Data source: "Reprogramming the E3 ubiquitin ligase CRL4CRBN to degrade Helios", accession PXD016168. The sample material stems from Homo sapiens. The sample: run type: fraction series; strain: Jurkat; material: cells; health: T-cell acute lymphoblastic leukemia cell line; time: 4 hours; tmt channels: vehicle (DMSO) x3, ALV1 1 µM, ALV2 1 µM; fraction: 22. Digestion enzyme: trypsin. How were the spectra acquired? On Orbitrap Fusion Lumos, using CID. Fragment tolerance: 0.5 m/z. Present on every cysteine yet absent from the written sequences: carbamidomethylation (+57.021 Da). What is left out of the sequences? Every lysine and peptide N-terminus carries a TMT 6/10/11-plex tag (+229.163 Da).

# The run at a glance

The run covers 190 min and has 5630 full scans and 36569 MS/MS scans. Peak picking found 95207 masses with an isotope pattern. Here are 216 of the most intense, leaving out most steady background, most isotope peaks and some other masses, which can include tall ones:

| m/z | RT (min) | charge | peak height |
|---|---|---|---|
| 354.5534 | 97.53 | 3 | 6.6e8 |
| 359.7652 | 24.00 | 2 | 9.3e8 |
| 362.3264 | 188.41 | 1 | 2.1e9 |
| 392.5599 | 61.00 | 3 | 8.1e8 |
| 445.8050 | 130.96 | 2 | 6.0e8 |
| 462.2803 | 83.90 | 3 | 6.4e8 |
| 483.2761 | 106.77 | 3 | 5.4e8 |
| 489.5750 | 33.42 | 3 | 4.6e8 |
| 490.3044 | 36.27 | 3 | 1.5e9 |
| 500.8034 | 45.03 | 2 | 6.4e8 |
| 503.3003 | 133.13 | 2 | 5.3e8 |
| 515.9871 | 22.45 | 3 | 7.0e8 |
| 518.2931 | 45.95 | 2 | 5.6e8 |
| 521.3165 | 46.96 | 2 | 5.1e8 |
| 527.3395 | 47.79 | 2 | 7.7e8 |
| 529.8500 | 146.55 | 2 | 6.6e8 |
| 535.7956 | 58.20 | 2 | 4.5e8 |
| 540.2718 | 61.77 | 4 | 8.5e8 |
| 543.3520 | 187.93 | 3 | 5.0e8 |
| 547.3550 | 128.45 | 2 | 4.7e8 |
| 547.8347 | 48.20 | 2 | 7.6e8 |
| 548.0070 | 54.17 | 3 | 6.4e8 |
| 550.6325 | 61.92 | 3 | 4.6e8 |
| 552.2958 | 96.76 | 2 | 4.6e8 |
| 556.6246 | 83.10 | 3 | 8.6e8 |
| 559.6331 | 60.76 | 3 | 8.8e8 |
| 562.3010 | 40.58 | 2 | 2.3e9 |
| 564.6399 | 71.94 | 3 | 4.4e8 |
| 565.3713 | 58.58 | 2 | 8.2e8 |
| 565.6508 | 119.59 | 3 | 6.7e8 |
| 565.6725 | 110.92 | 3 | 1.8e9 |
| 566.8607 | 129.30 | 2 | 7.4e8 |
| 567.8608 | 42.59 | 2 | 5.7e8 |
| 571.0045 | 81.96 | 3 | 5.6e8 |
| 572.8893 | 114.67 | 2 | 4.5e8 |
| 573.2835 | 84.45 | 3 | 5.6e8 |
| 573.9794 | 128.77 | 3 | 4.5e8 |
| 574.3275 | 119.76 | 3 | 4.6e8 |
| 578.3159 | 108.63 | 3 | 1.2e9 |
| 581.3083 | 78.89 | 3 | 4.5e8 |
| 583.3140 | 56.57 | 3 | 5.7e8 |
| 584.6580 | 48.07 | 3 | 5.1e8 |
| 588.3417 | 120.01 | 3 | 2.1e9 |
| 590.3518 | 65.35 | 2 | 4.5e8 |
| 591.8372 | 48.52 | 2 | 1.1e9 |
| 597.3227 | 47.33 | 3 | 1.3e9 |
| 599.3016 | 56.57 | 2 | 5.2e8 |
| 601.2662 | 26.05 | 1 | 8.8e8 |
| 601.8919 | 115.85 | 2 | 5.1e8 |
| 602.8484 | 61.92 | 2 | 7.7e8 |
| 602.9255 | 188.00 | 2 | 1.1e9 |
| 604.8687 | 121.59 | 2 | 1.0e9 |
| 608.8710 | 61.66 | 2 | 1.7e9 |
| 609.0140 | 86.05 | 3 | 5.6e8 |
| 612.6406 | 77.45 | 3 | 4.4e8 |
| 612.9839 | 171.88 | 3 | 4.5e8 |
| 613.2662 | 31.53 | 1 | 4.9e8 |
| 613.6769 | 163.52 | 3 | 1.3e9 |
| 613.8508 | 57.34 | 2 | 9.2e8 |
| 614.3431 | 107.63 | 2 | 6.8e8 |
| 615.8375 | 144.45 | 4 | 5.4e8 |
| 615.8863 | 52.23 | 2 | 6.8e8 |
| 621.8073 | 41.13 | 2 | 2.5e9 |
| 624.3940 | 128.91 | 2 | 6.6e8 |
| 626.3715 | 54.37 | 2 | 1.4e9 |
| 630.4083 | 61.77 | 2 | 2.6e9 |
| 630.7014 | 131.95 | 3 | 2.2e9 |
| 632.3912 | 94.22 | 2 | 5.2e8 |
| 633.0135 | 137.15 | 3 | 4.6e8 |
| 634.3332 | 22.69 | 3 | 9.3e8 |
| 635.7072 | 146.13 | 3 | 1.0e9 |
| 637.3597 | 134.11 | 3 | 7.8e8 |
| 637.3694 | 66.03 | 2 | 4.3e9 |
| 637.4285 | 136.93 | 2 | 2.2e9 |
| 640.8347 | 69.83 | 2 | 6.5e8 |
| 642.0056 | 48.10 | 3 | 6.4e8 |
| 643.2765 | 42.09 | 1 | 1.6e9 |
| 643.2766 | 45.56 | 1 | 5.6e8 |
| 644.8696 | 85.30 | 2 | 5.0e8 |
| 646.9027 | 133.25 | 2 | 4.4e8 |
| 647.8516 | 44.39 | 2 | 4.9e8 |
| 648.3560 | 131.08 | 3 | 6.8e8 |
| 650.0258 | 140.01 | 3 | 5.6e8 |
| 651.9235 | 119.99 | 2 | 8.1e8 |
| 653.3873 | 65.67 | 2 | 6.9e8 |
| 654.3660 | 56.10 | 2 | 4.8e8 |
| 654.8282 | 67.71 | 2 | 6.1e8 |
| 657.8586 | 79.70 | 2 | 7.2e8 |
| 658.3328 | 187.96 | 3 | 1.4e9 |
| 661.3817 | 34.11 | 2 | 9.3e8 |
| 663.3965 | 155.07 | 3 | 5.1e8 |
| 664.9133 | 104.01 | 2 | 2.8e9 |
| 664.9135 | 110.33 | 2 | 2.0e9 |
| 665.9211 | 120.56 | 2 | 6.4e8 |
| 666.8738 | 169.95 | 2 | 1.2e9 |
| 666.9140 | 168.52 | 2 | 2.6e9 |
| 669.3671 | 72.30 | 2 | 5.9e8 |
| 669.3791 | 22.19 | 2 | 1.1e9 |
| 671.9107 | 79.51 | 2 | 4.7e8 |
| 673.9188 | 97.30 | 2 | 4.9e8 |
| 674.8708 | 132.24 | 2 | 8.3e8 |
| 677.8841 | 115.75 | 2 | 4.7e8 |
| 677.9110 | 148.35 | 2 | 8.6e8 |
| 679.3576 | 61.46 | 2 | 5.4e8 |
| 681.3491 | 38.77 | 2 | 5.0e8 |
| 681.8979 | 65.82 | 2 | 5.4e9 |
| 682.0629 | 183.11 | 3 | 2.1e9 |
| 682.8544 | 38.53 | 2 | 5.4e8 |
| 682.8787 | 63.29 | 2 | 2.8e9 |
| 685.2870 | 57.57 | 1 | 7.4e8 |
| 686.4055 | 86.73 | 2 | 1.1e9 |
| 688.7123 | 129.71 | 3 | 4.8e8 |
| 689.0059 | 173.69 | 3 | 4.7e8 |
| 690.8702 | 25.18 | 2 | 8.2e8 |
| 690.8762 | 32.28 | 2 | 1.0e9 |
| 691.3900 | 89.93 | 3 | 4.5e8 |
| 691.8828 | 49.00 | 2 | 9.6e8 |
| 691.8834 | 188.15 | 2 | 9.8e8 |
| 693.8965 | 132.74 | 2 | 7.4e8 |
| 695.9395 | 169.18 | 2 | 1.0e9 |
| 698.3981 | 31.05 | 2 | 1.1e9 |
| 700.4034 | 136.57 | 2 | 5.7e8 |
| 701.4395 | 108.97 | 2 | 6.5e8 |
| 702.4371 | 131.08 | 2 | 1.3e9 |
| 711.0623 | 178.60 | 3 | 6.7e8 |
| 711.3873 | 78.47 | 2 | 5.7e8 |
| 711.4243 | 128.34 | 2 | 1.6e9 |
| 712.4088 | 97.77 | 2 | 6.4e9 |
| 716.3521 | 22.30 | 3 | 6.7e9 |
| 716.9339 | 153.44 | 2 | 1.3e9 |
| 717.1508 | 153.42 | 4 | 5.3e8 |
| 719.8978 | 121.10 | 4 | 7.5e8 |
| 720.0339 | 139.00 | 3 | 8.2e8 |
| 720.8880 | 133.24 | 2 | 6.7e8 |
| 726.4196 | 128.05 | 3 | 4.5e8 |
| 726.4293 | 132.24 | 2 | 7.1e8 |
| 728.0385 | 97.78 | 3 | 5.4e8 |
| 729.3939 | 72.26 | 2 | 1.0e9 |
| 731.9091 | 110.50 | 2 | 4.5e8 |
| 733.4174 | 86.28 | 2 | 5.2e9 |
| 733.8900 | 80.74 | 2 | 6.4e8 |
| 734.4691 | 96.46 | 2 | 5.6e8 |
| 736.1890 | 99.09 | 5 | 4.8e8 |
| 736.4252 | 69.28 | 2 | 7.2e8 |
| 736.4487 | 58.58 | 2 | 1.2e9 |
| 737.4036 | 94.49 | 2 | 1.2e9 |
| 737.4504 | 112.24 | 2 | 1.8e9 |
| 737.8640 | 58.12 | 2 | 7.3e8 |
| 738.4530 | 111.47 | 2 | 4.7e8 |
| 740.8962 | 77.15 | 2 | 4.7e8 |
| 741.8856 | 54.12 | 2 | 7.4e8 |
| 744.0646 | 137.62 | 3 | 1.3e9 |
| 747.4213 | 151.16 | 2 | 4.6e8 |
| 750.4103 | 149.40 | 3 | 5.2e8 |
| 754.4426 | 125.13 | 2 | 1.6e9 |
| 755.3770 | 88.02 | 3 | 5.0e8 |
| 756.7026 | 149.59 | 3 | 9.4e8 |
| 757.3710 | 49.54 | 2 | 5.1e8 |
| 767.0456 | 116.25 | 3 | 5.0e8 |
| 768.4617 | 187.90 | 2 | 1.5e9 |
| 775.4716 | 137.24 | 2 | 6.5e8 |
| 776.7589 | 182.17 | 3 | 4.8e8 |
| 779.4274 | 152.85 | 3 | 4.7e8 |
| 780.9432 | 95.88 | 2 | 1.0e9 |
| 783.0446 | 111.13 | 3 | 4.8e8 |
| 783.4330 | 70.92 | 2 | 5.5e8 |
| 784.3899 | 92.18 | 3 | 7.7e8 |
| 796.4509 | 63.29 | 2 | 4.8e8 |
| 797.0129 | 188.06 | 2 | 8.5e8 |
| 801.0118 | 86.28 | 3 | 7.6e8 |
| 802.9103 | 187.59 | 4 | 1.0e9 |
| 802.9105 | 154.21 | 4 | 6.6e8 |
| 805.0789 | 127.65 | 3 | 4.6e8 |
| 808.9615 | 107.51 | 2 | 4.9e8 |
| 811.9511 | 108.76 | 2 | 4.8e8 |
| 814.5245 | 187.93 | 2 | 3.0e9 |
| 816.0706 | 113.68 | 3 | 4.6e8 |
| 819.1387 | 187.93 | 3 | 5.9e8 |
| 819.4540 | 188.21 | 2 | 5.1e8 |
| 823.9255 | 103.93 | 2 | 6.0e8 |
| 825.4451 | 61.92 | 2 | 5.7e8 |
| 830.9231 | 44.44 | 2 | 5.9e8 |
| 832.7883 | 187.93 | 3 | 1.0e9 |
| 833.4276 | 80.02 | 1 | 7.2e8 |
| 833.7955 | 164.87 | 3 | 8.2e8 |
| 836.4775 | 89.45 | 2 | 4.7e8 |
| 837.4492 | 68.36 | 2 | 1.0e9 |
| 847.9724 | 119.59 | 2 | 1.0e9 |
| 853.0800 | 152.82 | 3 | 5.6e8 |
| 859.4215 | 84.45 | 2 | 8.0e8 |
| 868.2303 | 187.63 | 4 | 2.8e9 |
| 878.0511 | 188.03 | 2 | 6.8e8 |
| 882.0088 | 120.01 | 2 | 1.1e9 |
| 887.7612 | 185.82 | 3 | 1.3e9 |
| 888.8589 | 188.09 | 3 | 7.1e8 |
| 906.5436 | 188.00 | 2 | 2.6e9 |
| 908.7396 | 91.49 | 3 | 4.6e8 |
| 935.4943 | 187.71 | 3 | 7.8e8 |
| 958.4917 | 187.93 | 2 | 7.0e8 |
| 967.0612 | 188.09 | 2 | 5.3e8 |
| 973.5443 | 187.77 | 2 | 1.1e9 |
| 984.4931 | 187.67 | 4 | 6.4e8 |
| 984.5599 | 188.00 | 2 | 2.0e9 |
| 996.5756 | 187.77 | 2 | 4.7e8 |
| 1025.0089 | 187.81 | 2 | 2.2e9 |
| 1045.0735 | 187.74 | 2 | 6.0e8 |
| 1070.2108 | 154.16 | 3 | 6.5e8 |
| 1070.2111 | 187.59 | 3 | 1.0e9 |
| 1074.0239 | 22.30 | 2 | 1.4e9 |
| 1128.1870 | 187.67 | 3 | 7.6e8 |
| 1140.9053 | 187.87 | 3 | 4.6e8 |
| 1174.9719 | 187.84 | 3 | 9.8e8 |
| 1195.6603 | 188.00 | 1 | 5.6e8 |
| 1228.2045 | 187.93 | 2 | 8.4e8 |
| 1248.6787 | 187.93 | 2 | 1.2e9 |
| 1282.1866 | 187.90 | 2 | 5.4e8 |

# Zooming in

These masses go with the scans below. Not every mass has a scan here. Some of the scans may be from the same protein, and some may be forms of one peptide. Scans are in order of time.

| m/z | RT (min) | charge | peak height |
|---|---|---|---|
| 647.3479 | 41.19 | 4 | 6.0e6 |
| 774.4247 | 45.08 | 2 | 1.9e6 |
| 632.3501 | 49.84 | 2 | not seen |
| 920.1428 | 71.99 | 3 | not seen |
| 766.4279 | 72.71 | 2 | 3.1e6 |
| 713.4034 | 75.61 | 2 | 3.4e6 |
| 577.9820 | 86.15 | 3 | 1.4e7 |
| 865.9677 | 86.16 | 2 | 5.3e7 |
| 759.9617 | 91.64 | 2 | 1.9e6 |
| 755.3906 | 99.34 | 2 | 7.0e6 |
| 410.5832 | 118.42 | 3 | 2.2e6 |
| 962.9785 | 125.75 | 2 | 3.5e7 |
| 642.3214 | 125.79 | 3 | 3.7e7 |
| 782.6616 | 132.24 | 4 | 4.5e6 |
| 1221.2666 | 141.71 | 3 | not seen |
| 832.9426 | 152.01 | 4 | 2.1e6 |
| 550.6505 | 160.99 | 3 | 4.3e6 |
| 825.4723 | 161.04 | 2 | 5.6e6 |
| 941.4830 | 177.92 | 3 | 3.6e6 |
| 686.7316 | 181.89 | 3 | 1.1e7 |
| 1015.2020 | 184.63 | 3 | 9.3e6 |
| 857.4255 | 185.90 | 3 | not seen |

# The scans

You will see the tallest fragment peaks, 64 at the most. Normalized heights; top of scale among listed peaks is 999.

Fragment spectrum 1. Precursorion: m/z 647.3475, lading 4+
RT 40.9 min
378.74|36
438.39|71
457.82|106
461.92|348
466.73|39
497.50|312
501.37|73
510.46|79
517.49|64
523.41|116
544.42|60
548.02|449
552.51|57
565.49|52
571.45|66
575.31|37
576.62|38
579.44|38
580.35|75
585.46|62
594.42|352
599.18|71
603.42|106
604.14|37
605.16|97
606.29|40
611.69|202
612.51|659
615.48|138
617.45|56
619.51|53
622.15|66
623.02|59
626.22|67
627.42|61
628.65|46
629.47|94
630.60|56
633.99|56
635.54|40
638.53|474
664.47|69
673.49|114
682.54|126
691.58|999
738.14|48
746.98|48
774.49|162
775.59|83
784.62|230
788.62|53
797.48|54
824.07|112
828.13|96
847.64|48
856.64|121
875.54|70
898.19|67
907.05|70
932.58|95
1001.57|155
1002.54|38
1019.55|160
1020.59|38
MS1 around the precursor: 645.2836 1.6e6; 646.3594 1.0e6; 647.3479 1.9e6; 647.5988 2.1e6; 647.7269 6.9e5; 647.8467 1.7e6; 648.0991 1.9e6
Sequence: VSQTETGSWSAETAPGVHKR - 99%
Interpreted peaks: 497.50: y7^2+, 523.41: y12^3+, 544.42: b3, 548.02: y8^2+, 603.42: b9^2+ or y9-H2O^2+, 605.16: y15^3+, 612.51: y9^2+, 673.49: b11-H2O^2+, 682.54: b11^2+ or y11-H2O^2+, 691.58: y11^2+, 774.49: b5, 775.59: b5 isotope, 784.62: y12^2+, 824.07: b14-H2O^2+, 828.13: y13^2+, 856.64: y14^2+, 875.54: b6, 907.05: y15^2+, 932.58: b7, 1001.57: b8-H2O, 1019.55: b8, 1020.59: b8 isotope

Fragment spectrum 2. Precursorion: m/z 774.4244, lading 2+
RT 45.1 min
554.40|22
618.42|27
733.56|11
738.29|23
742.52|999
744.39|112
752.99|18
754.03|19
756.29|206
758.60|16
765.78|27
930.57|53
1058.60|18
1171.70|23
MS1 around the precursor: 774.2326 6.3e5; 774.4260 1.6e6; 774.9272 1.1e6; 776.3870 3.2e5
Sequence: M[+15.9949]IQPSASGSLVGR - 90%
Interpreted peaks: 618.42: b3, 930.57: y10, 1171.70: y12

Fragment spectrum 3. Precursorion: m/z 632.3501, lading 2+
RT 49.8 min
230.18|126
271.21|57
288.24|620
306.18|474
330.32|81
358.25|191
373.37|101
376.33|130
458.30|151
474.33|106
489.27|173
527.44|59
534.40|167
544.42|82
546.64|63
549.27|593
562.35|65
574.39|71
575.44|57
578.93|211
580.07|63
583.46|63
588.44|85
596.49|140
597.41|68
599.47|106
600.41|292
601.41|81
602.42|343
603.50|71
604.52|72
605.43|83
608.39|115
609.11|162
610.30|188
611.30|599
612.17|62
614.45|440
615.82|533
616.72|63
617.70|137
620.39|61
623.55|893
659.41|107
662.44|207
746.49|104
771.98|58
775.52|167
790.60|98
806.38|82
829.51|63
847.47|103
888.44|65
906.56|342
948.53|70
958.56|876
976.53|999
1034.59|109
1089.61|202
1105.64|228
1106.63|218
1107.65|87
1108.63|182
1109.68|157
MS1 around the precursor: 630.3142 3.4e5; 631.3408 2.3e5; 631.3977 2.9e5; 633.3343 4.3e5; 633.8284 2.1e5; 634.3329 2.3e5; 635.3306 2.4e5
Sequence: QMLGSTELR - 99%
Interpreted peaks: 271.21: y2-NH3, 288.24: y2, 330.32: a1, 358.25: b1, 489.27: b2, 574.39: a3, 602.42: b3, 603.50: b3 isotope, 605.43: y5, 623.55: prec-H2O^2+, 659.41: b4, 662.44: y6, 746.49: b5, 775.52: y7, 829.51: b6-H2O, 847.47: b6, 888.44: y8-H2O, 906.56: y8, 948.53: a7, 958.56: b7-H2O, 976.53: b7, 1089.61: b8

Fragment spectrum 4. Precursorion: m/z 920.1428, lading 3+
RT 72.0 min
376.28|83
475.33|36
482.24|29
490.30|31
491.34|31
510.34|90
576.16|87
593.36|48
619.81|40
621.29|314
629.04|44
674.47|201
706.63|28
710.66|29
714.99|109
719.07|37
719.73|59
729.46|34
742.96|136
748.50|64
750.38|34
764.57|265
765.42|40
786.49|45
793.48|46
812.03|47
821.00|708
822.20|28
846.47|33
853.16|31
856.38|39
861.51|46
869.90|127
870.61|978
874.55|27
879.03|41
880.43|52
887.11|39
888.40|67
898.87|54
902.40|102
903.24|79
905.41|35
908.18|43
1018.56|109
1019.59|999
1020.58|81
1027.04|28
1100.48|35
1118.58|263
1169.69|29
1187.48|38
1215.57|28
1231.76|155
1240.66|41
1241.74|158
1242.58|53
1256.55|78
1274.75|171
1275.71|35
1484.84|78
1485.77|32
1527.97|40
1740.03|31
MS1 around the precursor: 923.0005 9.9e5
Sequence: N[+0.9840]DHLTSTTSSPGVIVPESSENK - 90%
Interpreted peaks: 376.28: y1, 490.30: y2, 510.34: y7^2+, 714.99: b12^2+, 742.96: y12^2+, 764.57: b13^2+, 786.49: y13^2+, 812.03: b14-H2O^2+, 821.00: b14^2+, 861.51: b15-H2O^2+, 870.61: b15^2+, 905.41: y6-NH3, 1019.59: y7, 1020.58: y7 isotope, 1027.04: b18^2+, 1100.48: b8, 1118.58: y8, 1169.69: b9-H2O, 1187.48: b9, 1231.76: y9, 1256.55: b10-H2O, 1274.75: b10, 1275.71: b10 isotope, 1484.84: y12, 1485.77: y12 isotope, 1740.03: b15

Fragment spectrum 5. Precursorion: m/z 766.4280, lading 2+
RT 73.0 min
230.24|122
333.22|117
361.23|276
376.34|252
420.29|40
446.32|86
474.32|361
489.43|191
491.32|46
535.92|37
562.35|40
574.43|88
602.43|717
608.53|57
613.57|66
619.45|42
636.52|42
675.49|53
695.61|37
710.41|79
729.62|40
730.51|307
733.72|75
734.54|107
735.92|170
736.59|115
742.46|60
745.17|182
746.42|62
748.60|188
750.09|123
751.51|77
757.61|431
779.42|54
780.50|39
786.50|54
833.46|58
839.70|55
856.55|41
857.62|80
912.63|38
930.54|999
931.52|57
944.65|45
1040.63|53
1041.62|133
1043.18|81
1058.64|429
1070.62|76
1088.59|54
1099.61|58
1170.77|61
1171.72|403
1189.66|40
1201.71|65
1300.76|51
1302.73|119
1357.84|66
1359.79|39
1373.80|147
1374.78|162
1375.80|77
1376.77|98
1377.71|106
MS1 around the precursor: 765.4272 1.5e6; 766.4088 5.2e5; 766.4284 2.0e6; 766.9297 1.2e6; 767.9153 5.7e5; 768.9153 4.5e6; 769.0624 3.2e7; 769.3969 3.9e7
Against scan 2, the neutral mass is about 15.99 Da lighter. Shared peaks include that scan's y10 and y12. Moved by the same mass: scan 2's b3 to 602.43.
Sequence: MIQPSASGSLVGR - 99%
Interpreted peaks: 333.22: a1, 361.23: b1, 446.32: a2, 474.32: b2, 574.43: a3, 602.43: b3, 675.49: y7, 746.42: y8, 757.61: prec-H2O^2+, 786.50: b5, 833.46: y9, 857.62: b6, 912.63: y10-H2O, 930.54: y10, 931.52: y10 isotope, 944.65: b7, 1040.63: y11-H2O, 1041.62: y11-NH3, 1058.64: y11, 1070.62: b9-H2O, 1088.59: b9, 1171.72: y12, 1201.71: b10, 1300.76: b11, 1357.84: b12

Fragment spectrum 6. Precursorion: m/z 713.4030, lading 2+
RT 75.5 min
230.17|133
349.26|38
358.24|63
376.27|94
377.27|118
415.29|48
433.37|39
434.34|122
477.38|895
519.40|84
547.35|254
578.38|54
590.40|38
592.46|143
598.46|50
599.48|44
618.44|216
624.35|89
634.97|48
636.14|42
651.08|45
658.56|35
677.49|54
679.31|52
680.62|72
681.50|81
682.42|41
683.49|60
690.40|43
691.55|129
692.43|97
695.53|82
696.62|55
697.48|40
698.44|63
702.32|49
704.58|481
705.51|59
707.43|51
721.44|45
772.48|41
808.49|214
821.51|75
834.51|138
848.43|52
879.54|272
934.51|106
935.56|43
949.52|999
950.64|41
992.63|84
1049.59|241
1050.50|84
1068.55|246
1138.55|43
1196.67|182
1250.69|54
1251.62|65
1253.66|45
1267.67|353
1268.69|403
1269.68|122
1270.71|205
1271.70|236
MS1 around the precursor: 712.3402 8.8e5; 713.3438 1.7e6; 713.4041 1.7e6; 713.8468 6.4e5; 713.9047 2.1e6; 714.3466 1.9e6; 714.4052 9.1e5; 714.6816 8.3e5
Sequence: FGLASEDTK - 99%
Interpreted peaks: 349.26: a1, 358.24: y1-H2O, 376.27: y1, 377.27: b1, 434.34: b2, 477.38: y2, 519.40: a3, 547.35: b3, 590.40: a4, 592.46: y3, 618.44: b4, 677.49: a5, 704.58: prec-H2O^2+, 705.51: b5, 721.44: y4, 808.49: y5, 834.51: b6, 879.54: y6, 949.52: b7, 950.64: b7 isotope, 992.63: y7, 1049.59: y8

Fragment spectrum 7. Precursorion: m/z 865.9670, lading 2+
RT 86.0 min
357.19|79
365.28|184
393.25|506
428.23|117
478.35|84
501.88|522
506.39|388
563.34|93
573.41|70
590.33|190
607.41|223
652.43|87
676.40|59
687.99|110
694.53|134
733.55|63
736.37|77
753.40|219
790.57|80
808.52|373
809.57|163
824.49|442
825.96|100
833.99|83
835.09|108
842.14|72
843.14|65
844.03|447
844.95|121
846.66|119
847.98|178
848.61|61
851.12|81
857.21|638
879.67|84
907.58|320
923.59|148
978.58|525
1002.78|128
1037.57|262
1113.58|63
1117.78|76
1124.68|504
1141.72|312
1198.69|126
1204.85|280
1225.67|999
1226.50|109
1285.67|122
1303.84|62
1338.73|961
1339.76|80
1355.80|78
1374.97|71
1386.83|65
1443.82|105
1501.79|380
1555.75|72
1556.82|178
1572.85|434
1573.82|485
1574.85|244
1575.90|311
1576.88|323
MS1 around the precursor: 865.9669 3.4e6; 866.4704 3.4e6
Sequence: YLTSNVAYGSTGIR - 99%
Interpreted peaks: 365.28: a1, 393.25: b1, 428.23: y4-H2O, 478.35: a2, 506.39: b2, 573.41: y6-NH3, 590.33: y6, 607.41: b3, 676.40: b4-H2O, 694.53: b4, 736.37: y7-NH3, 753.40: y7, 790.57: b5-H2O, 808.52: b5, 809.57: b5 isotope, 824.49: y8, 857.21: prec-H2O^2+, 907.58: b6, 923.59: y9, 978.58: b7, 1037.57: y10, 1113.58: a8, 1124.68: y11, 1141.72: b8, 1198.69: b9, 1225.67: y12, 1226.50: y12 isotope, 1285.67: b10, 1338.73: y13, 1339.76: y13 isotope, 1386.83: b11, 1443.82: b12, 1556.82: b13

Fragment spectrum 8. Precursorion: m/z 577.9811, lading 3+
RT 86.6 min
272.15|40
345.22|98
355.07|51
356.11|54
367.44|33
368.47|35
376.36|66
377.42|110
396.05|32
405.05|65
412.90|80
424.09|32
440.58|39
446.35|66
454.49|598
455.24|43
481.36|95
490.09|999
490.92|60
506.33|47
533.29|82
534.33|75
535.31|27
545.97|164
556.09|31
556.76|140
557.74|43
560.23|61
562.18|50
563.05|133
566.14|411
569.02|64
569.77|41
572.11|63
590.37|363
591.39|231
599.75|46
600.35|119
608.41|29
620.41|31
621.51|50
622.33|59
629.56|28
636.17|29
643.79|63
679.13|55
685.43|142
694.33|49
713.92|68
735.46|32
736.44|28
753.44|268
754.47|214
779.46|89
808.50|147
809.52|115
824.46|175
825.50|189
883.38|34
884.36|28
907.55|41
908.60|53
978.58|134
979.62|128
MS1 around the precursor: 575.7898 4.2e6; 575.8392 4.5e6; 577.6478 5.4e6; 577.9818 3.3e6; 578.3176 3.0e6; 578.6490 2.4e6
Sequence: YLTSNVAYGSTGIR with an M+1 precursor - 98%
Interpreted peaks: 345.22: y3, 377.42: y7^2+, 412.90: y8^2+, 446.35: y4, 454.49: b6^2+, 490.09: b7^2+, 506.33: b2, 533.29: y5, 563.05: y11^2+, 590.37: y6, 735.46: y7-H2O, 753.44: y7, 808.50: b5, 824.46: y8, 907.55: b6, 978.58: b7

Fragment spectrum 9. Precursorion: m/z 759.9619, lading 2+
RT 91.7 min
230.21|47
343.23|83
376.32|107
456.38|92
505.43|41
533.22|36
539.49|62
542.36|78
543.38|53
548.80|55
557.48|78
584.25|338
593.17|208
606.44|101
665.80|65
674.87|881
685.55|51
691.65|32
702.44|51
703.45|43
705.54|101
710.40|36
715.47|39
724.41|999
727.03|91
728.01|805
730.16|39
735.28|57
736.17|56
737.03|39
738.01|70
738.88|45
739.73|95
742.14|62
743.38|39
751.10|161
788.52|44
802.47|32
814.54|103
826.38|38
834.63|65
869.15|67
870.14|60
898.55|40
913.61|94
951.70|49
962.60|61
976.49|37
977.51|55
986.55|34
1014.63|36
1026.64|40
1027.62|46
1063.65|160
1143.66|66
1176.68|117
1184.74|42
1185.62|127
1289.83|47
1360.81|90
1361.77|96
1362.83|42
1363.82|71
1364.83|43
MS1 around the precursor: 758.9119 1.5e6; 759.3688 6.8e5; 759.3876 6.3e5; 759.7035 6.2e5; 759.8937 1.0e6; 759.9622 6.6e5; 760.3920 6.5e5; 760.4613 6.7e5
Sequence: LLTQEVTEK - 99%
Interpreted peaks: 343.23: b1, 376.32: y1, 456.38: b2, 505.43: y2, 539.49: b3-H2O, 557.48: b3, 606.44: y3, 685.55: b4, 705.54: y4, 751.10: prec-H2O^2+, 814.54: b5, 834.63: y5, 913.61: b6, 962.60: y6, 1014.63: b7, 1063.65: y7, 1143.66: b8, 1176.68: y8

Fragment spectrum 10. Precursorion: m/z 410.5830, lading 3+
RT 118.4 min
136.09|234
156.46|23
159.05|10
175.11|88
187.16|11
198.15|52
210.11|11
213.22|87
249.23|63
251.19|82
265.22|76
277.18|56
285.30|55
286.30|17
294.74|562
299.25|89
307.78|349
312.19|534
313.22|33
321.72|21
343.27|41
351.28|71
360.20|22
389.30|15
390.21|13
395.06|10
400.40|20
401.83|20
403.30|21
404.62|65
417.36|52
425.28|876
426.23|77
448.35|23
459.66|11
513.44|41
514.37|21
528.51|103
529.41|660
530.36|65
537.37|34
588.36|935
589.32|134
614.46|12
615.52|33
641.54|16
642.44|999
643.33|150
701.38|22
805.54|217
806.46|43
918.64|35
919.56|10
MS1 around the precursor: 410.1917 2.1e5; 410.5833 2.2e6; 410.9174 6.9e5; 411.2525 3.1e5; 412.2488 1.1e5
Sequence: LWIYLHR - 99%
Interpreted peaks: 136.09: imm. Y, 175.11: y1, 213.22: y3^2+, 294.74: y4^2+, 312.19: y2, 343.27: b1, 351.28: y5^2+, 403.30: b4^2+, 425.28: y3, 426.23: y3 isotope, 528.51: b6^2+, 529.41: b2, 530.36: b2 isotope, 588.36: y4, 589.32: y4 isotope, 642.44: b3, 643.33: b3 isotope, 701.38: y5, 805.54: b4, 806.46: b4 isotope, 918.64: b5, 919.56: b5 isotope

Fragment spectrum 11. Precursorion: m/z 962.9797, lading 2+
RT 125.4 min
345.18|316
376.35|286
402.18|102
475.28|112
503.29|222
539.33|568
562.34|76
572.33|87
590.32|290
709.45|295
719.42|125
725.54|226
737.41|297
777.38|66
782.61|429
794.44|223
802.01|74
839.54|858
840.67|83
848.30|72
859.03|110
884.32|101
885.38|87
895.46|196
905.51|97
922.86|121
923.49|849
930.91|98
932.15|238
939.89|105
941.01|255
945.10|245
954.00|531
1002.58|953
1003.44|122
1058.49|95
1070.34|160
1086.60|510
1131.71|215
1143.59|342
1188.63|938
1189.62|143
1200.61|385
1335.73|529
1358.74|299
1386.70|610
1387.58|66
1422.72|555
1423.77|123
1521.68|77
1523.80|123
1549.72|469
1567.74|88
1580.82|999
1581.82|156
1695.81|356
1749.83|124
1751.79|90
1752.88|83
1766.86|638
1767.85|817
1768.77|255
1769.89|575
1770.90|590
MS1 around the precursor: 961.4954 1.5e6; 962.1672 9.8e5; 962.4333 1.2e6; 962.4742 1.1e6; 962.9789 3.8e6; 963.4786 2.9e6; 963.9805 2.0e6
Sequence: DGTSFGEYGGWYK - 99%
Interpreted peaks: 345.18: b1, 376.35: y1, 402.18: b2, 475.28: a3, 503.29: b3, 539.33: y2, 562.34: a4, 572.33: b4-H2O, 590.32: b4, 709.45: a5, 719.42: b5-H2O, 725.54: y3, 737.41: b5, 777.38: b6-NH3, 782.61: y4, 794.44: b6, 839.54: y5, 840.67: y5 isotope, 895.46: a7, 905.51: b7-H2O, 923.49: b7, 954.00: prec-H2O^2+, 1002.58: y6, 1003.44: y6 isotope, 1086.60: b8, 1131.71: y7, 1143.59: b9, 1188.63: y8, 1189.62: y8 isotope, 1200.61: b10, 1335.73: y9, 1386.70: b11, 1387.58: b11 isotope, 1422.72: y10, 1423.77: y10 isotope, 1521.68: a12, 1523.80: y11, 1549.72: b12, 1580.82: y12, 1581.82: y12 isotope

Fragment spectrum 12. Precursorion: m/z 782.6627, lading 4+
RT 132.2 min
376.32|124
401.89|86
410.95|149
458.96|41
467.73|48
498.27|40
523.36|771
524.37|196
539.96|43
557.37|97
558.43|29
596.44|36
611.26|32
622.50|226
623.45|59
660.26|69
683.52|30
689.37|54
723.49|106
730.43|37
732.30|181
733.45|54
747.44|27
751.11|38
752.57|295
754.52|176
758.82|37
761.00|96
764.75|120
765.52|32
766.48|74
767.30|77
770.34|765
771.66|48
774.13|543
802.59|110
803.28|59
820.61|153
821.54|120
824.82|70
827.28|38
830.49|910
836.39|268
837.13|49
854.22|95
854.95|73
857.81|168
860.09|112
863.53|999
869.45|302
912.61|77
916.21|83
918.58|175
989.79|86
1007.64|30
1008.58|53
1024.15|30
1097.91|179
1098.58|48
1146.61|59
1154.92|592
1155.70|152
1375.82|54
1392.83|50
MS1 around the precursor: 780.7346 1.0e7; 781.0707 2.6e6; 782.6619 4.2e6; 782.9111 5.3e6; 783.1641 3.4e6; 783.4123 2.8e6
Sequence: ALHDEEATIIHHYAFSENPTVFK - 98%
Interpreted peaks: 376.32: y1, 410.95: y5^2+, 498.27: b7^2+, 523.36: y2, 524.37: y2 isotope, 557.37: y12^3+, 622.50: y3, 623.45: y3 isotope, 723.49: y4, 730.43: b11^2+, 732.30: b17^3+, 766.48: y11^2+, 770.34: b18^3+, 802.59: y5-H2O or b19^3+, 820.61: y5, 836.39: b20^3+, 860.09: y20^3+, 869.45: b21^3+, 916.21: b14^2+, 989.79: b15^2+, 1007.64: y15-H2O^2+, 1024.15: b16-H2O^2+, 1097.91: b17^2+, 1154.92: b18^2+

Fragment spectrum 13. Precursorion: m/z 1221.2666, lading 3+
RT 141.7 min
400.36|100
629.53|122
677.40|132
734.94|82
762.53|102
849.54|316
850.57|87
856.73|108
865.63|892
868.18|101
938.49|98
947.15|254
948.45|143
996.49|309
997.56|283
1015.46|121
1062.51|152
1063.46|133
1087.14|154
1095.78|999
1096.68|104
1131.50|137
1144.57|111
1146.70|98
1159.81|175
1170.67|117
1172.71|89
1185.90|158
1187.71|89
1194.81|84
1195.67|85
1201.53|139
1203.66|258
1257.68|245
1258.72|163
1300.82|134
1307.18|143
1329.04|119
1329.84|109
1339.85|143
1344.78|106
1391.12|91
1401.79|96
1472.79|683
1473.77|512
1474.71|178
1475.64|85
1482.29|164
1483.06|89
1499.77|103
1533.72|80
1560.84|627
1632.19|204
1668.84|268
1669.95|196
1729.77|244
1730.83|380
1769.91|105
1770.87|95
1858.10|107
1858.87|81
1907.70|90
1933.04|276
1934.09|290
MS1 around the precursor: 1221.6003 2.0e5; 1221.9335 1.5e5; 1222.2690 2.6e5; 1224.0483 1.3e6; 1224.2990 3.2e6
Sequence: GIPGFGNTGNISGAPVTYPSAGAQGVNNTAS[+27.9949]GNNSR - 15% / GIPGFGNTGNISGAPVTYPSAGAQGVNNTASGNNS[+27.9949]R - 15% / GIPGFGNTGNISGAPVTYPSAGAQGVNNT[+27.9949]ASGNNSR - 10% / anything else - 60%
These differ only in where the modification sits.
Interpreted peaks under the best match: 400.36: b2, 629.53: b11^2+, 865.63: y18^2+, 947.15: y19^2+, 948.45: y9, 1015.46: b19^2+, 1062.51: y10, 1095.78: y22^2+, 1131.50: y23^2+, 1144.57: b10, 1159.81: y24^2+, 1201.53: y12-NH3, 1257.68: b11, 1258.72: b11 isotope, 1300.82: b26^2+, 1344.78: b12, 1401.79: b13, 1472.79: b14, 1473.77: b14 isotope, 1474.71: y15, 1475.64: y15 isotope, 1632.19: y34^2+, 1668.84: b16, 1669.95: b16 isotope, 1729.77: y18, 1769.91: b17, 1770.87: b17 isotope, 1933.04: b18, 1934.09: b18 isotope

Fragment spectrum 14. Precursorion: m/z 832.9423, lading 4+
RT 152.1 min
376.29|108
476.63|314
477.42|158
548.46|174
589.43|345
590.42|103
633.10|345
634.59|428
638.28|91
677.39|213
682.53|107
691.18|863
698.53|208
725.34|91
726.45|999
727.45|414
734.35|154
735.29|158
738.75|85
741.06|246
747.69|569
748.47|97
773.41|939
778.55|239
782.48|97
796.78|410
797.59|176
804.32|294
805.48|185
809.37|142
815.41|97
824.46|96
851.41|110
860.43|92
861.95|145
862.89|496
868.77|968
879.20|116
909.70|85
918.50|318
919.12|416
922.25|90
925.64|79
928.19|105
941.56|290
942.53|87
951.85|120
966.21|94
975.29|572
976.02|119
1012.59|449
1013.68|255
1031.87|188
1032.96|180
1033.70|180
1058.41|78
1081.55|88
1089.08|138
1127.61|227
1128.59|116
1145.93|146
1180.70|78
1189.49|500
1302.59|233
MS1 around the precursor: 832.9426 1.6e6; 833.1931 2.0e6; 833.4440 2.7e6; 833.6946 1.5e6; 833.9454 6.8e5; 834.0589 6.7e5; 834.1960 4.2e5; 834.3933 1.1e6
Sequence: FVIHPESNNLIIIETDHN[+0.9840]AYTEATK - 95%
Interpreted peaks: 376.29: y1, 548.46: y3, 589.43: b3, 590.42: b3 isotope, 633.10: y9^2+, 634.59: b9^2+, 677.39: y4, 691.18: b10^2+, 698.53: a4, 726.45: b4, 727.45: b4 isotope, 741.06: y11^2+, 747.69: b11^2+, 773.41: b18^3+, 778.55: y5, 804.32: b12^2+, 860.43: b13^2+, 861.95: y13^2+, 868.77: y21^3+, 918.50: y14^2+, 928.19: b22^3+, 941.56: y6, 942.53: y6 isotope, 951.85: b23^3+ or y23^3+, 975.29: y15^2+, 1012.59: y7, 1013.68: y7 isotope, 1031.87: y16^2+, 1127.61: y8, 1128.59: y8 isotope, 1145.93: y18^2+, 1189.49: y19^2+

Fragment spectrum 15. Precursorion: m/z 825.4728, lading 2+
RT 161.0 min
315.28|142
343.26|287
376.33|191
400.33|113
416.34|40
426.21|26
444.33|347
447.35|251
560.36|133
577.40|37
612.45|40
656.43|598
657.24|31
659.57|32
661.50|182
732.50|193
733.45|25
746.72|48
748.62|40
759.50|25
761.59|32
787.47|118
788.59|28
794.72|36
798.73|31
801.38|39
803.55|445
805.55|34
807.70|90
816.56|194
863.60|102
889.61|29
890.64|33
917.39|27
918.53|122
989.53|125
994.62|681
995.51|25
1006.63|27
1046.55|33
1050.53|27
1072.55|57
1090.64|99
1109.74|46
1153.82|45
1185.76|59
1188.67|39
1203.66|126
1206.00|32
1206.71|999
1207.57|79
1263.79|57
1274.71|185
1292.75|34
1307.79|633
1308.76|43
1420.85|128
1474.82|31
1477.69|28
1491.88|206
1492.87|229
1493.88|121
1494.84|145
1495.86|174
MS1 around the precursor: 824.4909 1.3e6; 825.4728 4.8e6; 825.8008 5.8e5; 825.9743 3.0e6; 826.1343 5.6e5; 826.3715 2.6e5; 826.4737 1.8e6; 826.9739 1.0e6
Sequence: ITPDMMATLAK - 99%
Interpreted peaks: 315.28: a1, 343.26: b1, 376.33: y1, 416.34: a2, 426.21: b2-H2O, 444.33: b2, 447.35: y2, 560.36: y3, 656.43: b4, 657.24: b4 isotope, 661.50: y4, 732.50: y5, 733.45: y5 isotope, 759.50: a5, 787.47: b5, 788.59: b5 isotope, 816.56: prec-H2O^2+, 863.60: y6, 918.53: b6, 989.53: b7, 994.62: y7, 995.51: y7 isotope, 1072.55: b8-H2O, 1090.64: b8, 1109.74: y8, 1185.76: b9-H2O, 1188.67: y9-H2O, 1203.66: b9, 1206.71: y9, 1207.57: y9 isotope, 1274.71: b10, 1307.79: y10, 1308.76: y10 isotope

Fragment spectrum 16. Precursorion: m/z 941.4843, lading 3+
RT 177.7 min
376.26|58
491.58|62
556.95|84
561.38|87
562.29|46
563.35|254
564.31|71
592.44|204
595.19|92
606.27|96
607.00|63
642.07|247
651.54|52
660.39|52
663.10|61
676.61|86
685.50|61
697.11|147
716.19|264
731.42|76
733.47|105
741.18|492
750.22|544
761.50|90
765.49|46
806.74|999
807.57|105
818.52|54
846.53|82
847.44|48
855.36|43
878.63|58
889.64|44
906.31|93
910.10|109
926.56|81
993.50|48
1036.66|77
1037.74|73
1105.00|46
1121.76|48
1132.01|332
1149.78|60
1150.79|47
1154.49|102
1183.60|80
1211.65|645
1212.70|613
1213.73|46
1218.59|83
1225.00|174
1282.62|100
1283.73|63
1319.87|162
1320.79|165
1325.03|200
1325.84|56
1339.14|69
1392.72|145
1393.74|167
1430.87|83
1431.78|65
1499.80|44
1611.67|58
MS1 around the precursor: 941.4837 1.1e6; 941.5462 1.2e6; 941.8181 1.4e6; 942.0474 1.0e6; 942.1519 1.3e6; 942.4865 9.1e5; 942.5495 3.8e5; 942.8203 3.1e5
Sequence: HGLEVSEMAVSELPGNPN[+0.9840]AVWTVR - 95%
Interpreted peaks: 491.58: b7^2+, 556.95: b8^2+, 561.38: y4, 592.44: b9^2+, 606.27: y11^2+, 642.07: b10^2+, 660.39: y5, 663.10: y12^2+, 685.50: b11^2+, 731.42: y6, 741.18: b12-H2O^2+, 750.22: b12^2+, 765.49: b5, 806.74: b13^2+, 846.53: y7, 847.44: y7 isotope, 926.56: y8-NH3, 1132.01: b20^2+, 1183.60: b9, 1211.65: y11, 1212.70: y11 isotope, 1225.00: b21^2+, 1282.62: b10, 1283.73: b10 isotope, 1325.03: b23^2+, 1611.67: b13

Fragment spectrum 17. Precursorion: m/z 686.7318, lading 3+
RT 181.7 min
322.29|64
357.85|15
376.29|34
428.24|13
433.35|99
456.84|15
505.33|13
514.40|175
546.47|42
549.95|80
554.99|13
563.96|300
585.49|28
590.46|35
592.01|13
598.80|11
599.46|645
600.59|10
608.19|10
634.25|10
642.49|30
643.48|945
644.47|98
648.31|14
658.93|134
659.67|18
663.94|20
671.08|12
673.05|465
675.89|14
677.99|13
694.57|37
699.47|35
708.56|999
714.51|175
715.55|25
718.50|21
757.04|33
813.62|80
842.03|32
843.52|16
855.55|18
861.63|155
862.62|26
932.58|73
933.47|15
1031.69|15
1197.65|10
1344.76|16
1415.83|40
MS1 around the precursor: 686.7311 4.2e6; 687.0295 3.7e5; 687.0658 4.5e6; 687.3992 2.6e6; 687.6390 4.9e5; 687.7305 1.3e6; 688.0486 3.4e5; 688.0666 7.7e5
Sequence: FLLDHGDVAFAPLGK - 99%
Interpreted peaks: 322.29: y4^2+, 376.29: y1, 433.35: y2, 514.40: b7^2+, 546.47: y3, 563.96: b8^2+, 585.49: b3-H2O, 590.46: b9-H2O^2+, 599.46: b9^2+, 643.48: y4, 644.47: y4 isotope, 673.05: b10^2+, 699.47: b11-H2O^2+, 708.56: b11^2+, 714.51: y5, 715.55: y5 isotope, 718.50: b4, 757.04: b12^2+, 813.62: b13^2+, 855.55: b5, 861.63: y6, 862.62: y6 isotope, 932.58: y7, 933.47: y7 isotope, 1031.69: y8, 1197.65: b9, 1344.76: b10, 1415.83: b11

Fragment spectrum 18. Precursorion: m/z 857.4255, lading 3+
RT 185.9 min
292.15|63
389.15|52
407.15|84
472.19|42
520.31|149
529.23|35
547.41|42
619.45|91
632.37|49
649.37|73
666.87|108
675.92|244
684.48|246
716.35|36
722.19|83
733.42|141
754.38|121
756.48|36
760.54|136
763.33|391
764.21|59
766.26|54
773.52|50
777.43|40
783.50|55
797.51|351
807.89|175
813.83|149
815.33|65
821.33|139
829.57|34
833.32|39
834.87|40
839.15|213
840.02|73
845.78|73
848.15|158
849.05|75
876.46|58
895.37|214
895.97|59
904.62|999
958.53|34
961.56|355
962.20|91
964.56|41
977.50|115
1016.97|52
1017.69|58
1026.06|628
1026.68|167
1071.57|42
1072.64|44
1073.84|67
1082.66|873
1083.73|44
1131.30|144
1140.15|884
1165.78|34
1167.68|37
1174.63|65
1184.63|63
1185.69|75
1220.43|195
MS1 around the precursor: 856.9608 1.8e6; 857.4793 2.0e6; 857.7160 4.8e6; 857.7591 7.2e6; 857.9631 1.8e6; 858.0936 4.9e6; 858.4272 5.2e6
Sequence: EENVGLHQTLDQTLNELN[+0.9840]CI - 98%
Interpreted peaks: 292.15: y2, 389.15: y3-H2O, 407.15: y3, 520.31: y4, 619.45: b9^2+, 632.37: y5-NH3, 649.37: y5, 666.87: b10-H2O^2+, 675.92: b10^2+, 733.42: b11^2+, 763.33: y6, 764.21: y6 isotope, 797.51: b12^2+, 839.15: b13-H2O^2+, 848.15: b13^2+, 876.46: y7, 904.62: b14^2+, 961.56: b15^2+, 977.50: y8, 1026.06: b16^2+, 1082.66: b17^2+, 1131.30: b18-H2O^2+, 1140.15: b18^2+, 1220.43: y10 or b19^2+

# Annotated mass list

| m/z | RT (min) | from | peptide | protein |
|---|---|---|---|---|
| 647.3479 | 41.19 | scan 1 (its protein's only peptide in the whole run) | VSQTETGSWSAETAPGVHKR | SH2D1A (rests on one peptide) |
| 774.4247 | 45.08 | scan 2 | M[+15.9949]IQPSASGSLVGR | GMNN |
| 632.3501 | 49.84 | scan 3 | QMLGSTELR | TAF1C |
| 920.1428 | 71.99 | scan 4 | N[+0.9840]DHLTSTTSSPGVIVPESSENK | GMNN |
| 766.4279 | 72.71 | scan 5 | MIQPSASGSLVGR | GMNN |
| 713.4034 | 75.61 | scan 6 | FGLASEDTK | B3GLCT |
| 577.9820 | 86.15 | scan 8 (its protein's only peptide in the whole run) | YLTSNVAYGSTGIR with an M+1 precursor | PANK2 (or a close relative) (rests on one peptide) |
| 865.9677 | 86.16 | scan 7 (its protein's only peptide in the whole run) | YLTSNVAYGSTGIR | PANK2 (or a close relative) (rests on one peptide) |
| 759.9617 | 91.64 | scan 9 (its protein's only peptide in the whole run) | LLTQEVTEK | SAPCD2 (rests on one peptide) |
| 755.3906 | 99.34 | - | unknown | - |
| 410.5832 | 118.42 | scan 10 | LWIYLHR | NFRKB |
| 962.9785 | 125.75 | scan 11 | DGTSFGEYGGWYK | KLC1 |
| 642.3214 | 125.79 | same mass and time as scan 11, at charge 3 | DGTSFGEYGGWYK | KLC1 |
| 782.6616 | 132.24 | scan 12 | ALHDEEATIIHHYAFSENPTVFK | B3GLCT |
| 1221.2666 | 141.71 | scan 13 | GIPGFGNTGNISGAPVTYPSAGAQGVNNTAS[+27.9949]GNNSR (only a guess) | DDX42, if the peptide is right |
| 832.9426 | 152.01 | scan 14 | FVIHPESNNLIIIETDHN[+0.9840]AYTEATK | SF3B3 |
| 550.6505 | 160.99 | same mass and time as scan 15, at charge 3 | ITPDMMATLAK | NFRKB |
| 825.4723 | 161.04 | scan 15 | ITPDMMATLAK | NFRKB |
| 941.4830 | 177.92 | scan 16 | HGLEVSEMAVSELPGNPN[+0.9840]AVWTVR | SF3B3 |
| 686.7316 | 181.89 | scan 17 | FLLDHGDVAFAPLGK | TAF1C |
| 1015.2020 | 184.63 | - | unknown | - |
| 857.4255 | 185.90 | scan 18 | EENVGLHQTLDQTLNELN[+0.9840]CI | TPM4 |

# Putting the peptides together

- Scans 2, 4 and 5: 2 peptides of Geminin (GMNN, O75496). These scans cover residues 28-40 and 55-76 of its 209 residues.
- Scans 3 and 17: 2 peptides of TATA box-binding protein-associated factor RNA polymerase I subunit C (TAF1C, Q15572). These scans cover residues 110-124 and 662-670 of its 869 residues.
- Scans 6 and 12: 2 peptides of Beta-1,3-glucosyltransferase (B3GLCT, Q6Y288). These scans cover residues 25-33 and 160-182 of its 498 residues.
- Scans 10 and 15: 2 peptides of Nuclear factor related to kappa-B-binding protein (NFRKB, Q6P4R8). These scans cover residues 646-652 and 972-982 of its 1299 residues.
- Scans 14 and 16: 2 peptides of Splicing factor 3B subunit 3 (SF3B3, Q15393). These scans cover residues 440-463 and 788-812 of its 1217 residues.